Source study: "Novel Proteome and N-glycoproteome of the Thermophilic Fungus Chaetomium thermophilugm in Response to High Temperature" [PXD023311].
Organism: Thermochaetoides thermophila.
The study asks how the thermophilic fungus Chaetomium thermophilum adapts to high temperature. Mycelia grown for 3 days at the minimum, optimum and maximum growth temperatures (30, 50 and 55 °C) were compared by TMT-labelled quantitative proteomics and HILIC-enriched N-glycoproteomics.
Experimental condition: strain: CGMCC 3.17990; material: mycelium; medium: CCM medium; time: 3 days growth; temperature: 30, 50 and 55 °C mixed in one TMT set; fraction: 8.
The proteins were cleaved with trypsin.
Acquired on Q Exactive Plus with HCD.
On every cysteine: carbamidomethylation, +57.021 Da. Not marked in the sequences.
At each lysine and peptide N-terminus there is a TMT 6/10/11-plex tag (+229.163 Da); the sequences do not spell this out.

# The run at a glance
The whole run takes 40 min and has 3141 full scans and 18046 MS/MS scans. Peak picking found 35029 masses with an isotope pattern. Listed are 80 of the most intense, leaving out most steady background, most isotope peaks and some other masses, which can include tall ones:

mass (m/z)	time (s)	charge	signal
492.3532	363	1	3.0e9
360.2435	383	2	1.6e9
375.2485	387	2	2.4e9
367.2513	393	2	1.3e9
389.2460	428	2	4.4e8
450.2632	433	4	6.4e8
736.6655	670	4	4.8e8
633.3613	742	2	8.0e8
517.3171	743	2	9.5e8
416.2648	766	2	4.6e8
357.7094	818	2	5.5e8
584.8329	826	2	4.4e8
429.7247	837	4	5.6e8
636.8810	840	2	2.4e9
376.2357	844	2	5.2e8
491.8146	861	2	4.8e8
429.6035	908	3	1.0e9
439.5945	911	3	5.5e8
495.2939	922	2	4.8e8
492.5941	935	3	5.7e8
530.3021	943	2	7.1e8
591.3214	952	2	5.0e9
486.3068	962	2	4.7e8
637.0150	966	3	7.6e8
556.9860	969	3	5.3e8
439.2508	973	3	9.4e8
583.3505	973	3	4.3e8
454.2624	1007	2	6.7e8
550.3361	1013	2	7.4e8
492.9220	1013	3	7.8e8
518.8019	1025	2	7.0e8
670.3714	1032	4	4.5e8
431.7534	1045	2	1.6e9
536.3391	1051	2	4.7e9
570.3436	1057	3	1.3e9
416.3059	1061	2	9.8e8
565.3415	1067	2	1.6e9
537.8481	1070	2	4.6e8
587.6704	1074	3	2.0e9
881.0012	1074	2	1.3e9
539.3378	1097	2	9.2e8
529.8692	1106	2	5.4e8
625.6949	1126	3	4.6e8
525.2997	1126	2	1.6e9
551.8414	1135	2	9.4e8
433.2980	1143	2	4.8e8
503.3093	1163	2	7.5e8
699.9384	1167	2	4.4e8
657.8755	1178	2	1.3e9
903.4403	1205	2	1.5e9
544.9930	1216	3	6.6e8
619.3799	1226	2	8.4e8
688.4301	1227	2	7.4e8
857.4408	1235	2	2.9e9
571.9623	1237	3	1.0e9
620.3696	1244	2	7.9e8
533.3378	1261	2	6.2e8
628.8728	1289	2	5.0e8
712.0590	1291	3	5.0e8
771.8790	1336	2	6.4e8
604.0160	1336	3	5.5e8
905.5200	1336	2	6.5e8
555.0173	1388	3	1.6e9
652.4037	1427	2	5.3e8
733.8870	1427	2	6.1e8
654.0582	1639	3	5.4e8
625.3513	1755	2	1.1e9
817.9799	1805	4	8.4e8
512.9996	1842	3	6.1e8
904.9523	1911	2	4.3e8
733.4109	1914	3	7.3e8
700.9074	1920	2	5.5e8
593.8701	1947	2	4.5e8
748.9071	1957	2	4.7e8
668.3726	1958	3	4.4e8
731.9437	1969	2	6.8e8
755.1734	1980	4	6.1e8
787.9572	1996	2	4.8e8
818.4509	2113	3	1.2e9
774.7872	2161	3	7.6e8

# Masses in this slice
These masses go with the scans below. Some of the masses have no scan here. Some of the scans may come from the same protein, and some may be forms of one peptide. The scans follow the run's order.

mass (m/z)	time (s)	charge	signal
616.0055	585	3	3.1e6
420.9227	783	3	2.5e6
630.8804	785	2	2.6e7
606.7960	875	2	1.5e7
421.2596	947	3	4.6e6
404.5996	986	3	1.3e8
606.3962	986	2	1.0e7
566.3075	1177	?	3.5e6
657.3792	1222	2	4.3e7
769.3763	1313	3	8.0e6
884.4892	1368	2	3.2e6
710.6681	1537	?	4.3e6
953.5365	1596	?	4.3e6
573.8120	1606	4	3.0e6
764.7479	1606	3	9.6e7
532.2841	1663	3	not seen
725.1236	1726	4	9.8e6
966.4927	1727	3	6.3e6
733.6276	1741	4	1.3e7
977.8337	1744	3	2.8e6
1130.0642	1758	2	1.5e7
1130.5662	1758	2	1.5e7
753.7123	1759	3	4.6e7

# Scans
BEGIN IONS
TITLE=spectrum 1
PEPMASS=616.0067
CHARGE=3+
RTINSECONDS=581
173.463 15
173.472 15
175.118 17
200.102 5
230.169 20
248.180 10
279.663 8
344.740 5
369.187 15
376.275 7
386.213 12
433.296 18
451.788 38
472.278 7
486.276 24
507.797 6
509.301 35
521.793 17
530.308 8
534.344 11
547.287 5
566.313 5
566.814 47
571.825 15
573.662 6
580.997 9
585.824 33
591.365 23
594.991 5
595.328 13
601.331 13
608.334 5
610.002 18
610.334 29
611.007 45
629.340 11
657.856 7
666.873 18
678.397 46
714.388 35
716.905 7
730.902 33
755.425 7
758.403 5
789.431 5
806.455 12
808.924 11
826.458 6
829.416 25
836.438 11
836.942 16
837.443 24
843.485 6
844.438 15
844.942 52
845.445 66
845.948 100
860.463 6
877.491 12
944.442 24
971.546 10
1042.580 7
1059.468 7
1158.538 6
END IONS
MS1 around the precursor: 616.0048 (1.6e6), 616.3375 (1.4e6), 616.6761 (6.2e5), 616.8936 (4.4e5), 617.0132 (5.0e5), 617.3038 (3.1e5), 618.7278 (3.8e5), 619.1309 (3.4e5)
Peak assignments: 175.118 is y1, 386.213 is y3, 714.388 is y6, 829.416 is y7, 944.442 is y8, 1059.468 is y9, 1158.538 is y10, 758.403 is y11(2+), 344.740 is b2(2+), 451.788 is b4(2+), 509.301 is b5(2+), 566.814 is b6(2+), 666.873 is b8(2+), 730.902 is b9(2+), 369.187 is y3-NH3, 608.334 is b7-H2O(2+), 610.002 is precursor-H2O(3+), 610.334 is precursor-NH3(3+), 230.169 is tag ion
Likeliest peptide: TKVDDDTVQPNR
Confidence in the match: 99%
Protein: Pinin/SDK/MemA protein domain-containing protein (CTHT_0024660, G0S5L3, Chaetomium thermophilum)
Apparently also in the isolation window: GRDTIAQAQSGTGK, 3+, precursor 616.68. Ions: 376.275 is y1, 433.296 is y2, 534.344 is y3, 591.365 is y4, 678.397 is y5, 806.455 is y6, 843.485 is b6, 877.491 is y7, 971.546 is b7, 1042.580 is b8

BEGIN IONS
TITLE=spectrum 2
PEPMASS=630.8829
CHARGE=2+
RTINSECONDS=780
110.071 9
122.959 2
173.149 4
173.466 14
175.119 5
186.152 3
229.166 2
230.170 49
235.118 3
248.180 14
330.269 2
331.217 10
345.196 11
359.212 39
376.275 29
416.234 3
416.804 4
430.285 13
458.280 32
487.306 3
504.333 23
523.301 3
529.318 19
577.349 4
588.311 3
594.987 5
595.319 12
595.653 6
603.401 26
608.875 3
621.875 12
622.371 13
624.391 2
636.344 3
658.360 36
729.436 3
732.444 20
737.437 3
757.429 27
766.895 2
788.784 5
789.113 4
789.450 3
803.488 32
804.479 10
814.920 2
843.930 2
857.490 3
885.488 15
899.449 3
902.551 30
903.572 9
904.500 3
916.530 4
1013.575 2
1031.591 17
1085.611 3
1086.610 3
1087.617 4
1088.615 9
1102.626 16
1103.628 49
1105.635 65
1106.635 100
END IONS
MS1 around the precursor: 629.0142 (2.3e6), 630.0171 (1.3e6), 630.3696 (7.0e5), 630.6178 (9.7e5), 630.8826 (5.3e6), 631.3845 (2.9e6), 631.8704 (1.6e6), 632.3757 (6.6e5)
Peak assignments: 376.275 is y1, 504.333 is y2, 603.401 is y3, 732.444 is y4, 803.488 is y5, 902.551 is y6, 359.212 is b1, 458.280 is b2, 529.318 is b3, 658.360 is b4, 757.429 is b5, 885.488 is b6, 487.306 is y2-NH3, 331.217 is a1, 430.285 is a2, 729.436 is a5, 857.490 is a6, 621.875 is precursor-H2O(2+), 622.371 is precursor-NH3(2+), 230.170 is tag ion
Likeliest peptide: EVAEVQK
Confidence in the match: 99%
Protein: UPF0045 protein ECM15-like protein (CTHT_0024790, G0S5M4, Chaetomium thermophilum)

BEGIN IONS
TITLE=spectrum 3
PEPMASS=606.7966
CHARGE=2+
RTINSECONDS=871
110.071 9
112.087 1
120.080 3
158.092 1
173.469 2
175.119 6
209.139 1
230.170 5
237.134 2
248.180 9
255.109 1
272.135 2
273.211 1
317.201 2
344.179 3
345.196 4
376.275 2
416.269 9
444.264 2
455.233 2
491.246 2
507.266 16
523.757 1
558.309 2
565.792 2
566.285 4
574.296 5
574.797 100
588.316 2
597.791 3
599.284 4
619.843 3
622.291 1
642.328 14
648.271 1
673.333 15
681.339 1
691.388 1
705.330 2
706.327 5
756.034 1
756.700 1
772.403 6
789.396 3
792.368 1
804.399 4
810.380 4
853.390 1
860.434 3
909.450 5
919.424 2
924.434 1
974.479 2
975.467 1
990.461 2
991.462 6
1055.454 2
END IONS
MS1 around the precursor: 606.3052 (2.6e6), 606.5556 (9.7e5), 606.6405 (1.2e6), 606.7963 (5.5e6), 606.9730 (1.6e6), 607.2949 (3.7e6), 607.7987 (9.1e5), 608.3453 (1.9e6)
Peak assignments: 175.119 is y1, 507.266 is y4, 622.291 is y5, 345.196 is b1, 444.264 is b2, 706.327 is b4, 853.390 is b5, 924.434 is b6, 158.092 is y1-NH3, 272.135 is y2-NH3, 705.330 is y6-CH4SO, 804.399 is y7-CH4SO, 642.328 is b4-CH4SO, 789.396 is b5-CH4SO, 860.434 is b6-CH4SO, 974.479 is b7-CH4SO, 317.201 is a1, 416.269 is a2, 574.797 is precursor-CH4SO(2+), 597.791 is precursor-H2O(2+), 112.087 is imm(R-NH3), 120.080 is imm(F), 230.170 is tag ion
Likeliest peptide: DVM[+15.9949]DFANR
Confidence in the match: 99%
Protein: mitochondrial processing peptidase (CTHT_0055060, G0SBW8, Chaetomium thermophilum)

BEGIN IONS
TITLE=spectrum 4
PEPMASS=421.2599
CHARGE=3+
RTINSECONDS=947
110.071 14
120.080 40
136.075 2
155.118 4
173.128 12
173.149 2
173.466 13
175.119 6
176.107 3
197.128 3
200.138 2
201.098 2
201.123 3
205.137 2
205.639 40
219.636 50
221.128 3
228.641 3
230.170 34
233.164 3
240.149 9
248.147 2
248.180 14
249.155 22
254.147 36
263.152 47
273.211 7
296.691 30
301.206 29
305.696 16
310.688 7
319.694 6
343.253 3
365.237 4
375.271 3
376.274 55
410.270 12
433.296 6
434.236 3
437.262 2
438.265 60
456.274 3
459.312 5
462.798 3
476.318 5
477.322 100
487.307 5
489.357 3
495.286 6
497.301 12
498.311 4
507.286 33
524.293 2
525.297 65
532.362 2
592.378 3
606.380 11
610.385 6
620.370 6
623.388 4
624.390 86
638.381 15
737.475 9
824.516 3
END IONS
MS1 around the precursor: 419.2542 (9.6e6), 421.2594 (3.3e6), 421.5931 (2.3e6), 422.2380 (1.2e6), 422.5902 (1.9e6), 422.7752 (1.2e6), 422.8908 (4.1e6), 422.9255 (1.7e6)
Peak assignments: 376.274 is y1, 477.322 is y2, 624.390 is y3, 737.475 is y4, 301.206 is b1, 438.265 is b2, 219.636 is b2(2+), 525.297 is b3, 263.152 is b3(2+), 638.381 is b4, 319.694 is b4(2+), 459.312 is y2-H2O, 606.380 is y3-H2O, 507.286 is b3-H2O, 254.147 is b3-H2O(2+), 620.370 is b4-H2O, 310.688 is b4-H2O(2+), 273.211 is a1, 410.270 is a2, 497.301 is a3, 610.385 is a4, 173.128 is internal SL-CO, 201.123 is internal SL, 110.071 is imm(H), 120.080 is imm(F), 230.170 is tag ion
Likeliest peptide: AHSLFTK
Confidence in the match: 99%
Protein: Pinin/SDK/MemA protein domain-containing protein (CTHT_0024660, G0S5L3, Chaetomium thermophilum)

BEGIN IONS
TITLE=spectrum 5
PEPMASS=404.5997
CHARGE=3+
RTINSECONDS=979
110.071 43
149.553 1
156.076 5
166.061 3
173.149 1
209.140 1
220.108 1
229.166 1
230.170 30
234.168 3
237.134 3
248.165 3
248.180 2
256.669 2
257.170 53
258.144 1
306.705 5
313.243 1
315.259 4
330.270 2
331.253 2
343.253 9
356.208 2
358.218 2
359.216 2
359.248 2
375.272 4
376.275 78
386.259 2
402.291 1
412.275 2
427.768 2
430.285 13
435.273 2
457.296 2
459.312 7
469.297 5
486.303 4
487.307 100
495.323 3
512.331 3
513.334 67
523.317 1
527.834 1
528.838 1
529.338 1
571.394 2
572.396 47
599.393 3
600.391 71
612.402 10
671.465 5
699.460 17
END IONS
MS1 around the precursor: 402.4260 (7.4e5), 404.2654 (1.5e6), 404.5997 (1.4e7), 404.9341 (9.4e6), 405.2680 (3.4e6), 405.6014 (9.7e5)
Peak assignments: 376.275 is y1, 513.334 is y2, 257.170 is y2(2+), 612.402 is y3, 306.705 is y3(2+), 435.273 is y6(2+), 343.253 is b1, 430.285 is b2, 487.307 is b3, 600.391 is b4, 699.460 is b5, 359.248 is y1-NH3, 495.323 is y2-H2O, 412.275 is b2-H2O, 469.297 is b3-H2O, 315.259 is a1, 402.291 is a2, 459.312 is a3, 572.396 is a4, 671.465 is a5, 209.140 is internal VH-CO, 237.134 is internal VH, 258.144 is internal SGI, 110.071 is imm(H), 230.170 is tag ion
Likeliest peptide: LSGIVHK
Confidence in the match: 99%
Protein: mitochondrial processing peptidase (CTHT_0055060, G0SBW8, Chaetomium thermophilum)

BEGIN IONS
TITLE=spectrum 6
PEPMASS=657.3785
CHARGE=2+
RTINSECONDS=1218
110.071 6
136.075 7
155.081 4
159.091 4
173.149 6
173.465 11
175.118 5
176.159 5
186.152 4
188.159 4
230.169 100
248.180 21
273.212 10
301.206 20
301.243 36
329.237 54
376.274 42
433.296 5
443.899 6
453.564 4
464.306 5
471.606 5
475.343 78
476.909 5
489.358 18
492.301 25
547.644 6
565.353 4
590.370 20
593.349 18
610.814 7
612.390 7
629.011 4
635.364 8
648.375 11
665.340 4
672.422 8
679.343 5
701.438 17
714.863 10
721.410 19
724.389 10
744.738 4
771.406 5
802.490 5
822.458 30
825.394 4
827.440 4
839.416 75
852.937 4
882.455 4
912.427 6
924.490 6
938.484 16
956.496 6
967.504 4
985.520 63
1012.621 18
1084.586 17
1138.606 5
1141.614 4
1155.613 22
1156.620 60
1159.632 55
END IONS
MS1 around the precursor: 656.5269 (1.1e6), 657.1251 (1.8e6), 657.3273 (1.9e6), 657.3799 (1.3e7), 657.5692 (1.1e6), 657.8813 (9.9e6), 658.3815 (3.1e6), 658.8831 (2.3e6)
Peak assignments: 376.274 is y1, 475.343 is y2, 590.370 is y3, 721.410 is y4, 822.458 is y5, 985.520 is y6, 329.237 is b1, 492.301 is b2, 593.349 is b3, 724.389 is b4, 839.416 is b5, 938.484 is b6, 967.504 is y6-H2O, 301.243 is a1, 464.306 is a2, 565.353 is a3, 648.375 is precursor-H2O(2+), 136.075 is imm(Y), 230.169 is tag ion
Likeliest peptide: VYTMDVK
Confidence in the match: 99%
Protein: mRNA export factor GLE2 (GLE2, G0SEA3, Chaetomium thermophilum)

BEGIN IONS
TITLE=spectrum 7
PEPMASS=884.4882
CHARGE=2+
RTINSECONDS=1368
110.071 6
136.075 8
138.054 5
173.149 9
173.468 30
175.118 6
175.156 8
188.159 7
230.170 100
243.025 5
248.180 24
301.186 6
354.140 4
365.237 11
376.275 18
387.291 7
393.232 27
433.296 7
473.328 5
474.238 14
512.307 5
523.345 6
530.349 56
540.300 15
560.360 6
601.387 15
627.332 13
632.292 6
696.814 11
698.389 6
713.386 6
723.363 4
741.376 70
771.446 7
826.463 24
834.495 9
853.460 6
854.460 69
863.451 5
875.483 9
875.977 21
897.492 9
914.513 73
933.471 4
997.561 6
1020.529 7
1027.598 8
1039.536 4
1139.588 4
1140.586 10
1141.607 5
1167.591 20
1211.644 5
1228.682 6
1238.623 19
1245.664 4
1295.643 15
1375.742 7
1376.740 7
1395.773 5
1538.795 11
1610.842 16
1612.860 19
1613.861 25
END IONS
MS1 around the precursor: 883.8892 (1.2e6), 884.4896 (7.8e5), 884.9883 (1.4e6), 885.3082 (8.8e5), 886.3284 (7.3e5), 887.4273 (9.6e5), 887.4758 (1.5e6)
Peak assignments: no assignments
Likeliest peptide: unassigned

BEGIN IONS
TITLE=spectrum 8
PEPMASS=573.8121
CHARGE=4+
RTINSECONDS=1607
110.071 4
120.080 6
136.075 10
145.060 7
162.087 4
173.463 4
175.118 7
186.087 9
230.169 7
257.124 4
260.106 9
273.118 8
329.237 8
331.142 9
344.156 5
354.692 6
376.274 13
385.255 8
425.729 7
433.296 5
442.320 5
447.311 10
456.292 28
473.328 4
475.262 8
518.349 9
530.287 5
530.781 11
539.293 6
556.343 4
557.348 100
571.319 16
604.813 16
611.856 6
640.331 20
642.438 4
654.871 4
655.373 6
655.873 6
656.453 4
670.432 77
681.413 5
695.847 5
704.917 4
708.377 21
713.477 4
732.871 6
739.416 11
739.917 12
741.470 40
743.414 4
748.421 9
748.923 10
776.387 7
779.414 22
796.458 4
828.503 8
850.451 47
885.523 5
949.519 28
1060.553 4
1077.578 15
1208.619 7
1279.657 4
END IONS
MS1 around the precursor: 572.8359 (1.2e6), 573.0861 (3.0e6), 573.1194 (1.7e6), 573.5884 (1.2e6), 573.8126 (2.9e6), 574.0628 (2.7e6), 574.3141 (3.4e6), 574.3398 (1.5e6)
Peak assignments: 175.118 is y1, 385.255 is y3, 456.292 is y4, 571.319 is y5, 708.377 is y6, 354.692 is y6(2+), 779.414 is y7, 850.451 is y8, 425.729 is y8(2+), 949.519 is y9, 475.262 is y9(2+), 1077.578 is y10, 539.293 is y10(2+), 1208.619 is y11, 604.813 is y11(2+), 1279.657 is y12, 640.331 is y12(2+), 732.871 is y14(2+), 776.387 is y15(2+), 329.237 is b1, 442.320 is b2, 557.348 is b3, 670.432 is b4, 741.470 is b5, 828.503 is b6, 885.523 is b7, 1060.553 is y10-NH3, 530.287 is y10-H2O(2+), 530.781 is y10-NH3(2+), 695.847 is y13-NH3(2+), 642.438 is a4, 713.477 is a5, 145.060 is internal SG, 186.087 is internal GQ, 257.124 is internal GQA, 260.106 is internal MQ, 273.118 is internal SGQ, 331.142 is internal QAM, 344.156 is internal ASGQ, 110.071 is imm(H), 230.169 is tag ion
Likeliest peptide: VLDLASGQAMQVAAHDAPIR
Confidence in the match: 99%
Protein: mRNA export factor GLE2 (GLE2, G0SEA3, Chaetomium thermophilum)

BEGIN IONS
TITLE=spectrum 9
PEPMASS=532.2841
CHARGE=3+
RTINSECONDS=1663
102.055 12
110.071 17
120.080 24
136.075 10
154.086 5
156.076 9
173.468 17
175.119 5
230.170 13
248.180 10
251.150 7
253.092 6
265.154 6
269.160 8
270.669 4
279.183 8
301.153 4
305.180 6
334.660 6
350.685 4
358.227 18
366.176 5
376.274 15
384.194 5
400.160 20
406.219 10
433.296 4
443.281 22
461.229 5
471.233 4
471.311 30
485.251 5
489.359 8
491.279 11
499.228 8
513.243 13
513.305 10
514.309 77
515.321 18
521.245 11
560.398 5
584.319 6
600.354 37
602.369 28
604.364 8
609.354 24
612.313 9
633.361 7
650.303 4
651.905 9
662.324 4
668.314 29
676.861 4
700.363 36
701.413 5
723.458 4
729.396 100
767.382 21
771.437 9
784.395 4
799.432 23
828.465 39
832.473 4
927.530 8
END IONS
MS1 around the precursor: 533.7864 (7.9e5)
Peak assignments: 156.076 is y1, 269.160 is y2, 406.219 is y3, 521.245 is y4, 668.314 is y5, 334.660 is y5(2+), 767.382 is y6, 384.194 is y6(2+), 358.227 is b1, 471.311 is b2, 600.354 is b3, 729.396 is b4, 828.465 is b5, 927.530 is b6, 251.150 is y2-H2O, 650.303 is y5-H2O, 253.092 is internal DH, 366.176 is internal DHL, 400.160 is internal FDH, 499.228 is internal VFDH, 513.243 is internal FDHL, 102.055 is imm(E), 110.071 is imm(H), 120.080 is imm(F), 230.170 is tag ion
Likeliest peptide: QLEEVVFDHLH
Confidence in the match: 99%
Protein: mitochondrial processing peptidase (CTHT_0055060, G0SBW8, Chaetomium thermophilum)

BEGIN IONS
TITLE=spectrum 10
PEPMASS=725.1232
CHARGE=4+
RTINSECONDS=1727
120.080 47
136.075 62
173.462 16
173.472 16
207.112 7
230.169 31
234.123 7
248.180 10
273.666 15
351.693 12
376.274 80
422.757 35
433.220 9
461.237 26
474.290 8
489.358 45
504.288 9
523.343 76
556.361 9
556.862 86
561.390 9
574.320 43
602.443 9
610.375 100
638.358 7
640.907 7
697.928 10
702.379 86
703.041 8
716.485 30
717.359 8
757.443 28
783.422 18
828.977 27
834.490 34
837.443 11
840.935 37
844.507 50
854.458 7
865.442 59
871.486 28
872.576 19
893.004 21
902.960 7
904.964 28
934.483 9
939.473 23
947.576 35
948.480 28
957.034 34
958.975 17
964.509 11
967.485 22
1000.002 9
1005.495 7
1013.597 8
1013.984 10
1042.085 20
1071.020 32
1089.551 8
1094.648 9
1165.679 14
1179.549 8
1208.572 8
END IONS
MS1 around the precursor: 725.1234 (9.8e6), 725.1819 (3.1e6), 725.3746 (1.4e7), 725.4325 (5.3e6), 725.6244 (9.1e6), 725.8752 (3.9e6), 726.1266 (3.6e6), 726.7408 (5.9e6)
Peak assignments: 376.274 is y1, 523.343 is y2, 610.375 is y3, 757.443 is y4, 871.486 is y5, 1089.551 is y7, 902.960 is y11(2+), 967.485 is y12(2+), 461.237 is b2, 574.320 is b3, 702.379 is b4, 865.442 is b5, 964.509 is b6, 1208.572 is b8, 783.422 is b9(2+), 840.935 is b10(2+), 904.964 is b11(2+), 948.480 is b12(2+), 1071.020 is b14(2+), 854.458 is y5-NH3, 958.975 is y12-NH3(2+), 939.473 is b12-H2O(2+), 1005.495 is b13-NH3(2+), 1179.549 is b16-NH3(2+), 837.443 is a5, 717.359 is internal EDKD, 120.080 is imm(F), 136.075 is imm(Y), 230.169 is tag ion
Likeliest peptide: CAIQYVEDKDQSMNFSFK
Confidence in the match: 99%
Protein: mRNA export factor GLE2 (GLE2, G0SEA3, Chaetomium thermophilum)

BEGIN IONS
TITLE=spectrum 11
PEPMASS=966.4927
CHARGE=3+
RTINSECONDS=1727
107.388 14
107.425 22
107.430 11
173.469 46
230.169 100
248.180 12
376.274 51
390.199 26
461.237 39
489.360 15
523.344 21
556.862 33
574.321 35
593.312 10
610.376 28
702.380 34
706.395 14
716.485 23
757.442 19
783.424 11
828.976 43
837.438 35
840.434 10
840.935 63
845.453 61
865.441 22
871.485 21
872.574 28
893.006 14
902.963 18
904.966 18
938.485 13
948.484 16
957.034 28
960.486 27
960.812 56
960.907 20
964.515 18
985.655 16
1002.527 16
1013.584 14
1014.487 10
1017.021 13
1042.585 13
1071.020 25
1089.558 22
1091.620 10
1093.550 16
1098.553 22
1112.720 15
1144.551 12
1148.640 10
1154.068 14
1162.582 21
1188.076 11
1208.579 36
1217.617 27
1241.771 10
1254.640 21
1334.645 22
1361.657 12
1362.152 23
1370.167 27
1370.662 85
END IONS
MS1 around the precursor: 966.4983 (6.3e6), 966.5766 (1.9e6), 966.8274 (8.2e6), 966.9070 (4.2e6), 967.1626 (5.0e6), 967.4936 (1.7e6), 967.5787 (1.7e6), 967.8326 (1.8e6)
The same neutral mass as scan 10, at another charge and at about the same time. The peaks in common include scan 10's b14(2+), y1, y2, y3, y4, y5, y7 and y11(2+).
Peak assignments: 376.274 is y1, 523.344 is y2, 610.376 is y3, 757.442 is y4, 871.485 is y5, 1002.527 is y6, 1089.558 is y7, 1217.617 is y8, 845.453 is y10(2+), 902.963 is y11(2+), 1017.021 is y13(2+), 1098.553 is y14(2+), 1162.582 is y15(2+), 1254.640 is y17(2+), 390.199 is b1, 461.237 is b2, 574.321 is b3, 702.380 is b4, 865.441 is b5, 964.515 is b6, 1093.550 is b7, 1208.579 is b8, 783.424 is b9(2+), 840.935 is b10(2+), 904.966 is b11(2+), 948.484 is b12(2+), 1071.020 is b14(2+), 1144.551 is b15(2+), 1188.076 is b16(2+), 1154.068 is y15-NH3(2+), 960.486 is precursor-H2O(3+), 960.812 is precursor-NH3(3+), 230.169 is tag ion
Likeliest peptide: CAIQYVEDKDQSMNFSFK
Confidence in the match: 99%
Protein: mRNA export factor GLE2 (GLE2, G0SEA3, Chaetomium thermophilum)

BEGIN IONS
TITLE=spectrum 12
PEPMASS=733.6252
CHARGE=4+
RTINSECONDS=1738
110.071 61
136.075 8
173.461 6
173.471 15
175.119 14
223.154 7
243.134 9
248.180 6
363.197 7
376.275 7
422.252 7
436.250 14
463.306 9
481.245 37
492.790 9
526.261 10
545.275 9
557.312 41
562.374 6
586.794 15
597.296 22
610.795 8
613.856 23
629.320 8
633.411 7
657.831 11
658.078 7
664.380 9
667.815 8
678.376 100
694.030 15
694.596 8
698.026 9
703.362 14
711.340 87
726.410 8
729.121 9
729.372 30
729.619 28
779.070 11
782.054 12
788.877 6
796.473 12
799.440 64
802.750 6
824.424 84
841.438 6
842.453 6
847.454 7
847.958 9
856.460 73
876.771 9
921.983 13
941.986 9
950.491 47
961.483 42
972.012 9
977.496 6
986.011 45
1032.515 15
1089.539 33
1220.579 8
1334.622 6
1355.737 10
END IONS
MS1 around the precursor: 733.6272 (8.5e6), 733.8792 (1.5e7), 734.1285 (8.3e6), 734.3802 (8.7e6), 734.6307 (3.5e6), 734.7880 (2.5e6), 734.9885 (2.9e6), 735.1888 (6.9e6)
Peak assignments: 175.119 is y1, 363.197 is y3, 526.261 is y4, 597.296 is y5, 711.340 is y6, 824.424 is y7, 961.483 is y8, 481.245 is y8(2+), 1032.515 is y9, 1089.539 is y10, 545.275 is y10(2+), 1220.579 is y11, 610.795 is y11(2+), 1334.622 is y12, 667.815 is y12(2+), 788.877 is y14(2+), 436.250 is b5(2+), 492.790 is b6(2+), 557.312 is b7(2+), 613.856 is b8(2+), 1355.737 is b9, 678.376 is b9(2+), 799.440 is b11(2+), 856.460 is b12(2+), 921.983 is b13(2+), 950.491 is b14(2+), 986.011 is b15(2+), 703.362 is b16(3+), 779.070 is b18(3+), 802.750 is b19(3+), 726.410 is b4-NH3, 847.454 is b12-H2O(2+), 941.986 is b14-NH3(2+), 977.496 is b15-NH3(2+), 729.121 is precursor-H2O(4+), 729.372 is precursor-NH3(4+), 243.134 is internal LE, 110.071 is imm(H), 136.075 is imm(Y), 729.619 is precursor-NH3(4+) iso1, 847.958 is b12-H2O(2+) iso1
Likeliest peptide: RTQQQLELEIENMGAHLNAYTSR
Confidence in the match: 99%
Protein: mitochondrial processing peptidase (CTHT_0055060, G0SBW8, Chaetomium thermophilum)

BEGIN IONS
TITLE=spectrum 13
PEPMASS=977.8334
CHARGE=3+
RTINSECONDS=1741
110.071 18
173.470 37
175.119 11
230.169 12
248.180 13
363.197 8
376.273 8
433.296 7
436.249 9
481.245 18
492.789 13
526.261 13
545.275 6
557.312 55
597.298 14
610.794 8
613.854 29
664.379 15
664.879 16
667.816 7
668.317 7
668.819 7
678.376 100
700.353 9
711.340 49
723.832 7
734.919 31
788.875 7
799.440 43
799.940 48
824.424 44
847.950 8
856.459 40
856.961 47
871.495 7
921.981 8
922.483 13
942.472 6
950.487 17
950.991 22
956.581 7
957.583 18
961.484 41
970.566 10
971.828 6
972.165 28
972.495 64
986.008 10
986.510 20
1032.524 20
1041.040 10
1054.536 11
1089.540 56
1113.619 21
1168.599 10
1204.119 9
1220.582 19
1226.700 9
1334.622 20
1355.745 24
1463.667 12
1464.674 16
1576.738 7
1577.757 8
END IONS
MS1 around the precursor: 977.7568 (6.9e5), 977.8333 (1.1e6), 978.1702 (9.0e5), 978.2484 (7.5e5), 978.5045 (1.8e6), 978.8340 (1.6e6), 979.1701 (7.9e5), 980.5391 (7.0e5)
Same neutral mass as scan 12, at another charge and at about the same time. Shared peaks include that scan's y9, y10, y10(2+), y11, y11(2+), y12, y12(2+) and y14(2+).
Peak assignments: 175.119 is y1, 363.197 is y3, 526.261 is y4, 597.298 is y5, 711.340 is y6, 824.424 is y7, 961.484 is y8, 481.245 is y8(2+), 1032.524 is y9, 1089.540 is y10, 545.275 is y10(2+), 1220.582 is y11, 610.794 is y11(2+), 1334.622 is y12, 667.816 is y12(2+), 1463.667 is y13, 1576.738 is y14, 788.875 is y14(2+), 871.495 is b5, 436.249 is b5(2+), 492.789 is b6(2+), 1113.619 is b7, 557.312 is b7(2+), 1226.700 is b8, 613.854 is b8(2+), 1355.745 is b9, 678.376 is b9(2+), 734.919 is b10(2+), 799.440 is b11(2+), 856.459 is b12(2+), 921.981 is b13(2+), 950.487 is b14(2+), 986.008 is b15(2+), 1054.536 is b16(2+), 847.950 is b12-NH3(2+), 971.828 is precursor-H2O(3+), 972.165 is precursor-NH3(3+), 110.071 is imm(H), 230.169 is tag ion, 668.317 is y12(2+) iso1, 668.819 is y12(2+) iso2, 799.940 is b11(2+) iso1, 856.961 is b12(2+) iso1, 922.483 is b13(2+) iso1, 950.991 is b14(2+) iso1, 972.495 is precursor-NH3(3+) iso1, 986.510 is b15(2+) iso1, 1464.674 is y13 iso1
Likeliest peptide: RTQQQLELEIENMGAHLNAYTSR
Confidence in the match: 99%
Protein: mitochondrial processing peptidase (CTHT_0055060, G0SBW8, Chaetomium thermophilum)

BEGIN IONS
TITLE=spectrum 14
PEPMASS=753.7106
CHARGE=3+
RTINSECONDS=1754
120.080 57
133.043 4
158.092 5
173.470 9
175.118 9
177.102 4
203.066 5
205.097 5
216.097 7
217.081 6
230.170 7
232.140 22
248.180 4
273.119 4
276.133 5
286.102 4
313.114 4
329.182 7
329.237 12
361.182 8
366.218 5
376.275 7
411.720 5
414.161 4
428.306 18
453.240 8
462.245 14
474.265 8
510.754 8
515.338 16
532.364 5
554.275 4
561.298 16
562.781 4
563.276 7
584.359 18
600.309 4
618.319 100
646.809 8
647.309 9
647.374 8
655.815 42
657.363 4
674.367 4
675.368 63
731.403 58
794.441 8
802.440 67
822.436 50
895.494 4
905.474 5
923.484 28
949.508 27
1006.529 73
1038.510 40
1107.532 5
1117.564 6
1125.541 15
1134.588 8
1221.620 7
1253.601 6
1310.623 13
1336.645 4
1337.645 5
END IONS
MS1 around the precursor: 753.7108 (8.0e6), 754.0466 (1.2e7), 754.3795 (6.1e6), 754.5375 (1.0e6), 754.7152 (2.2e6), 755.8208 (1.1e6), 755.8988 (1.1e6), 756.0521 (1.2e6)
Peak assignments: 175.118 is y1, 232.140 is y2, 361.182 is y3, 474.265 is y4, 561.298 is y5, 618.319 is y6, 731.403 is y7, 802.440 is y8, 949.508 is y9, 1006.529 is y10, 1134.588 is y11, 1221.620 is y12, 1336.645 is y13, 329.237 is b1, 428.306 is b2, 515.338 is b3, 675.368 is b4, 822.436 is b5, 923.484 is b6, 1038.510 is b7, 1125.541 is b8, 1253.601 is b9, 1310.623 is b10, 158.092 is y1-NH3, 600.309 is y6-H2O, 1117.564 is y11-NH3, 657.363 is b4-H2O, 905.474 is b6-H2O, 1107.532 is b8-H2O, 647.374 is a4, 794.441 is a5, 895.494 is a6, 177.102 is internal GF-CO, 203.066 is internal DS, 205.097 is internal GF, 216.097 is internal SQ, 217.081 is internal TD, 273.119 is internal SQG, 276.133 is internal GFA, 329.182 is internal AIGS, 120.080 is imm(F), 133.043 is imm(C(cam)), 230.170 is tag ion, 1337.645 is y13 iso1
Likeliest peptide: VVSCFTDSQGFAIGSIEGR
Confidence in the match: 99%
Protein: mRNA export factor GLE2 (GLE2, G0SEA3, Chaetomium thermophilum)

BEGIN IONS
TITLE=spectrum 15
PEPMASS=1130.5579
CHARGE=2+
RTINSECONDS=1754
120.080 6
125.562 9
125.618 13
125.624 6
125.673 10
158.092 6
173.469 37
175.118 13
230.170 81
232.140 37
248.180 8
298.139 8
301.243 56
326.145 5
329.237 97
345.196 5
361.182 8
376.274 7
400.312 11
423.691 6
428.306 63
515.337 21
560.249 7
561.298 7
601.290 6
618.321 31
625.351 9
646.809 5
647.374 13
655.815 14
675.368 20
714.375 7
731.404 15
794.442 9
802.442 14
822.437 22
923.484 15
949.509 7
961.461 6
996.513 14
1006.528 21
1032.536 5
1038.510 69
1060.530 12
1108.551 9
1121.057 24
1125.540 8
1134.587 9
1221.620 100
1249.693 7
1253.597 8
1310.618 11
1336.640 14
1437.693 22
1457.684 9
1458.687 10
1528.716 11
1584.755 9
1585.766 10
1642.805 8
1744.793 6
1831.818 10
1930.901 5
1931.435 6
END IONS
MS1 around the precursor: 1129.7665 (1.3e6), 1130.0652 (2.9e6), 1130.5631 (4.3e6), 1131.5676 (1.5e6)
Peak assignments: 175.118 is y1, 232.140 is y2, 361.182 is y3, 561.298 is y5, 618.321 is y6, 731.404 is y7, 802.442 is y8, 949.509 is y9, 1006.528 is y10, 1134.587 is y11, 1221.620 is y12, 1336.640 is y13, 1437.693 is y14, 1584.755 is y15, 1744.793 is y16, 1831.818 is y17, 1930.901 is y18, 329.237 is b1, 428.306 is b2, 515.337 is b3, 675.368 is b4, 822.437 is b5, 923.484 is b6, 1038.510 is b7, 1125.540 is b8, 1253.597 is b9, 1310.618 is b10, 1457.684 is b11, 1528.716 is b12, 158.092 is y1-NH3, 601.290 is y6-NH3, 714.375 is y7-NH3, 301.243 is a1, 400.312 is a2, 647.374 is a4, 794.442 is a5, 1121.057 is precursor-H2O(2+), 120.080 is imm(F), 230.170 is tag ion, 1458.687 is b11 iso1, 1585.766 is y15 iso1
Likeliest peptide: VVSCFTDSQGFAIGSIEGR via the M+1 peak
Confidence in the match: 90%
Protein: mRNA export factor GLE2 (GLE2, G0SEA3, Chaetomium thermophilum)

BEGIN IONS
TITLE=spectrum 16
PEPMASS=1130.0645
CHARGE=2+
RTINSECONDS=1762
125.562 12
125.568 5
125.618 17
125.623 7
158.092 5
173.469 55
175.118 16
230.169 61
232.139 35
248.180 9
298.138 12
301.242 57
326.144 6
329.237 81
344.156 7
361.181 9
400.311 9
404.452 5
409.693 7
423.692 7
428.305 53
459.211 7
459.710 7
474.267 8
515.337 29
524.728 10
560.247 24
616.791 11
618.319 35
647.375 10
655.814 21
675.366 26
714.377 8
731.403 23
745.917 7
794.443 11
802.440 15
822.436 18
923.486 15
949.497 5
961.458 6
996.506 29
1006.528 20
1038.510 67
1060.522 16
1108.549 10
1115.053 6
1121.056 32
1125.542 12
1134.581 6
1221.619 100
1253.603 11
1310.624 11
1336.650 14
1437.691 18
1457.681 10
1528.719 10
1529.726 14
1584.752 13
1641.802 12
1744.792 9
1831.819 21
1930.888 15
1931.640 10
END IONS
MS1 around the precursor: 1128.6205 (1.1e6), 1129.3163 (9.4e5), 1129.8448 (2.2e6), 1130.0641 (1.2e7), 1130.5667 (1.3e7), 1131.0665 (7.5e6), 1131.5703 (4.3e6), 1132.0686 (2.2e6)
The same neutral mass as scan 14, in a different charge state and at about the same time. Recurring here: that scan's y4, y6, y7, y8, y10, y11, y12 and y13.
Peak assignments: 175.118 is y1, 232.139 is y2, 361.181 is y3, 474.267 is y4, 618.319 is y6, 731.403 is y7, 802.440 is y8, 1006.528 is y10, 1134.581 is y11, 1221.619 is y12, 1336.650 is y13, 1437.691 is y14, 1584.752 is y15, 1744.792 is y16, 1831.819 is y17, 1930.888 is y18, 329.237 is b1, 428.305 is b2, 515.337 is b3, 675.366 is b4, 822.436 is b5, 923.486 is b6, 1038.510 is b7, 1125.542 is b8, 1253.603 is b9, 1310.624 is b10, 1457.681 is b11, 1528.719 is b12, 1641.802 is b13, 158.092 is y1-NH3, 344.156 is y3-NH3, 714.377 is y7-NH3, 301.242 is a1, 400.311 is a2, 647.375 is a4, 794.443 is a5, 1121.056 is precursor-H2O(2+), 230.169 is tag ion, 1529.726 is b12 iso1
Likeliest peptide: VVSCFTDSQGFAIGSIEGR
Confidence in the match: 99%
Protein: mRNA export factor GLE2 (GLE2, G0SEA3, Chaetomium thermophilum)

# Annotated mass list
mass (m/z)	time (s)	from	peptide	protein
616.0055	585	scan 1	TKVDDDTVQPNR	Pinin/SDK/MemA protein domain-containing protein (G0S5L3)
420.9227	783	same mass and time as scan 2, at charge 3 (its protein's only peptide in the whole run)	EVAEVQK	UPF0045 protein ECM15-like protein (G0S5M4) (rests on one peptide)
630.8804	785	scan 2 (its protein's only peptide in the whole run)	EVAEVQK	UPF0045 protein ECM15-like protein (G0S5M4) (rests on one peptide)
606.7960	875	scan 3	DVM[+15.9949]DFANR	mitochondrial processing peptidase (G0SBW8)
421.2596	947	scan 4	AHSLFTK	Pinin/SDK/MemA protein domain-containing protein (G0S5L3)
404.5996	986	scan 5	LSGIVHK	mitochondrial processing peptidase (G0SBW8)
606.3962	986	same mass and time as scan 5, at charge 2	LSGIVHK	mitochondrial processing peptidase (G0SBW8)
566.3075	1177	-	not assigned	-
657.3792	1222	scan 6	VYTMDVK	GLE2
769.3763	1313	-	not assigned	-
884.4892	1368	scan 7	not assigned	-
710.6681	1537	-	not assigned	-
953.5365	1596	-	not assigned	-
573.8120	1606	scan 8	VLDLASGQAMQVAAHDAPIR	GLE2
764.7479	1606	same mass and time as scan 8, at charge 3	VLDLASGQAMQVAAHDAPIR	GLE2
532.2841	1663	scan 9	QLEEVVFDHLH	mitochondrial processing peptidase (G0SBW8)
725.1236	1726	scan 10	CAIQYVEDKDQSMNFSFK	GLE2
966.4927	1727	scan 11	CAIQYVEDKDQSMNFSFK	GLE2
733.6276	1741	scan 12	RTQQQLELEIENMGAHLNAYTSR	mitochondrial processing peptidase (G0SBW8)
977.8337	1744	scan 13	RTQQQLELEIENMGAHLNAYTSR	mitochondrial processing peptidase (G0SBW8)
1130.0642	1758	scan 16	VVSCFTDSQGFAIGSIEGR	GLE2
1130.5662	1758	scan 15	VVSCFTDSQGFAIGSIEGR via the M+1 peak	GLE2
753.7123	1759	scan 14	VVSCFTDSQGFAIGSIEGR	GLE2

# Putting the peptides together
- Scans 1 and 4: 2 peptides of Pinin/SDK/MemA protein domain-containing protein (CTHT_0024660, G0S5L3, Chaetomium thermophilum). These scans cover residues 37-48 and 196-202 of its 365 residues.
- Scans 3, 5, 9, 12 and 13: 4 peptides of mitochondrial processing peptidase (CTHT_0055060, G0SBW8, Chaetomium thermophilum). These scans cover residues 135-157, 209-219, 361-367 and 474-481 of its 513 residues.
- Scans 6, 8, 10, 11, 14, 15 and 16: 4 peptides of mRNA export factor GLE2 (GLE2, G0SEA3, Chaetomium thermophilum). These scans cover residues 104-123, 165-171 and 209-245 of its 357 residues.